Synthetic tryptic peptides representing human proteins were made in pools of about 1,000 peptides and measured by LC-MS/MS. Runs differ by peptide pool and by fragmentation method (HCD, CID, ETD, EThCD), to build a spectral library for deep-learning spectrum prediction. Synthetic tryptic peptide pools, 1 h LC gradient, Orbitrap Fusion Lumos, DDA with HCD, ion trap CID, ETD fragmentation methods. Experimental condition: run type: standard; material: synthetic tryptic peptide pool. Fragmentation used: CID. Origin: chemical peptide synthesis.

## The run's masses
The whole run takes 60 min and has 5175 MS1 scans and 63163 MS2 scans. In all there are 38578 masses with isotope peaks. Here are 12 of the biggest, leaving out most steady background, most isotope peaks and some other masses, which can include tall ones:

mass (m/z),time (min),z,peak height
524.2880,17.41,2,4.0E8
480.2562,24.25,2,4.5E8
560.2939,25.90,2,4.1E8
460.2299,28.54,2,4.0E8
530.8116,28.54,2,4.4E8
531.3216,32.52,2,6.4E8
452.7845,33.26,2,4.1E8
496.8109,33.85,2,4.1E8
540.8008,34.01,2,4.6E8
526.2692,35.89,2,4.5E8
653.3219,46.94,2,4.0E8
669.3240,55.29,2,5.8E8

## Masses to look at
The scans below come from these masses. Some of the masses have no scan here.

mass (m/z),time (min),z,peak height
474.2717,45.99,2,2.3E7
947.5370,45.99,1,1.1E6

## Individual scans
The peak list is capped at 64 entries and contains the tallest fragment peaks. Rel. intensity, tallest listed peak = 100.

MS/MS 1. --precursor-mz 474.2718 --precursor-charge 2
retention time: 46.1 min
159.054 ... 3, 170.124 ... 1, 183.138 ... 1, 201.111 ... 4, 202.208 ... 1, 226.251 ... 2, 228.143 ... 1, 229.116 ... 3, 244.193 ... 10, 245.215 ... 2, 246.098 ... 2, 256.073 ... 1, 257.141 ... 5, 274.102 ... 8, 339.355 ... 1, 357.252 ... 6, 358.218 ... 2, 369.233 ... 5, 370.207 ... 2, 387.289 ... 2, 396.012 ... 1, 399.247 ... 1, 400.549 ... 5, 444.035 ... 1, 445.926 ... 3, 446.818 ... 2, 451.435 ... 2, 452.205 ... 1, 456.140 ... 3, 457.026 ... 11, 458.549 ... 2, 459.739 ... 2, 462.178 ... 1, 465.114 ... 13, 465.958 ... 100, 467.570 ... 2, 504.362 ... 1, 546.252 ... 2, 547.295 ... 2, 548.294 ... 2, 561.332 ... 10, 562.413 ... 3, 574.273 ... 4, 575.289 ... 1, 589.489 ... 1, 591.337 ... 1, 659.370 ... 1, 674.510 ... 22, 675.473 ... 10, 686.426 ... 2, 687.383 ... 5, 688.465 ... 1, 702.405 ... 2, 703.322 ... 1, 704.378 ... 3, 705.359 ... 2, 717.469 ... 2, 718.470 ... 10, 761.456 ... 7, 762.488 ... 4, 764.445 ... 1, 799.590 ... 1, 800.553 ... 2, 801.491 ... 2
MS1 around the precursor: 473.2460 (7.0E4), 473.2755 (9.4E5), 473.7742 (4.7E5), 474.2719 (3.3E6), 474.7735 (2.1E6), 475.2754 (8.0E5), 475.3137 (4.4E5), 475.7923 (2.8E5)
Labelled peaks:
357.252 → y3 +IPK
561.332 → y5 +GF
761.456 → y7 +SL
704.378 → b6
Suggested sequence: WSLGFIPK (confidence 85%); anything else (confidence 15%)

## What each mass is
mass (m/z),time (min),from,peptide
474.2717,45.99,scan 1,WSLGFIPK
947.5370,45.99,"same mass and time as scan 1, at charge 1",WSLGFIPK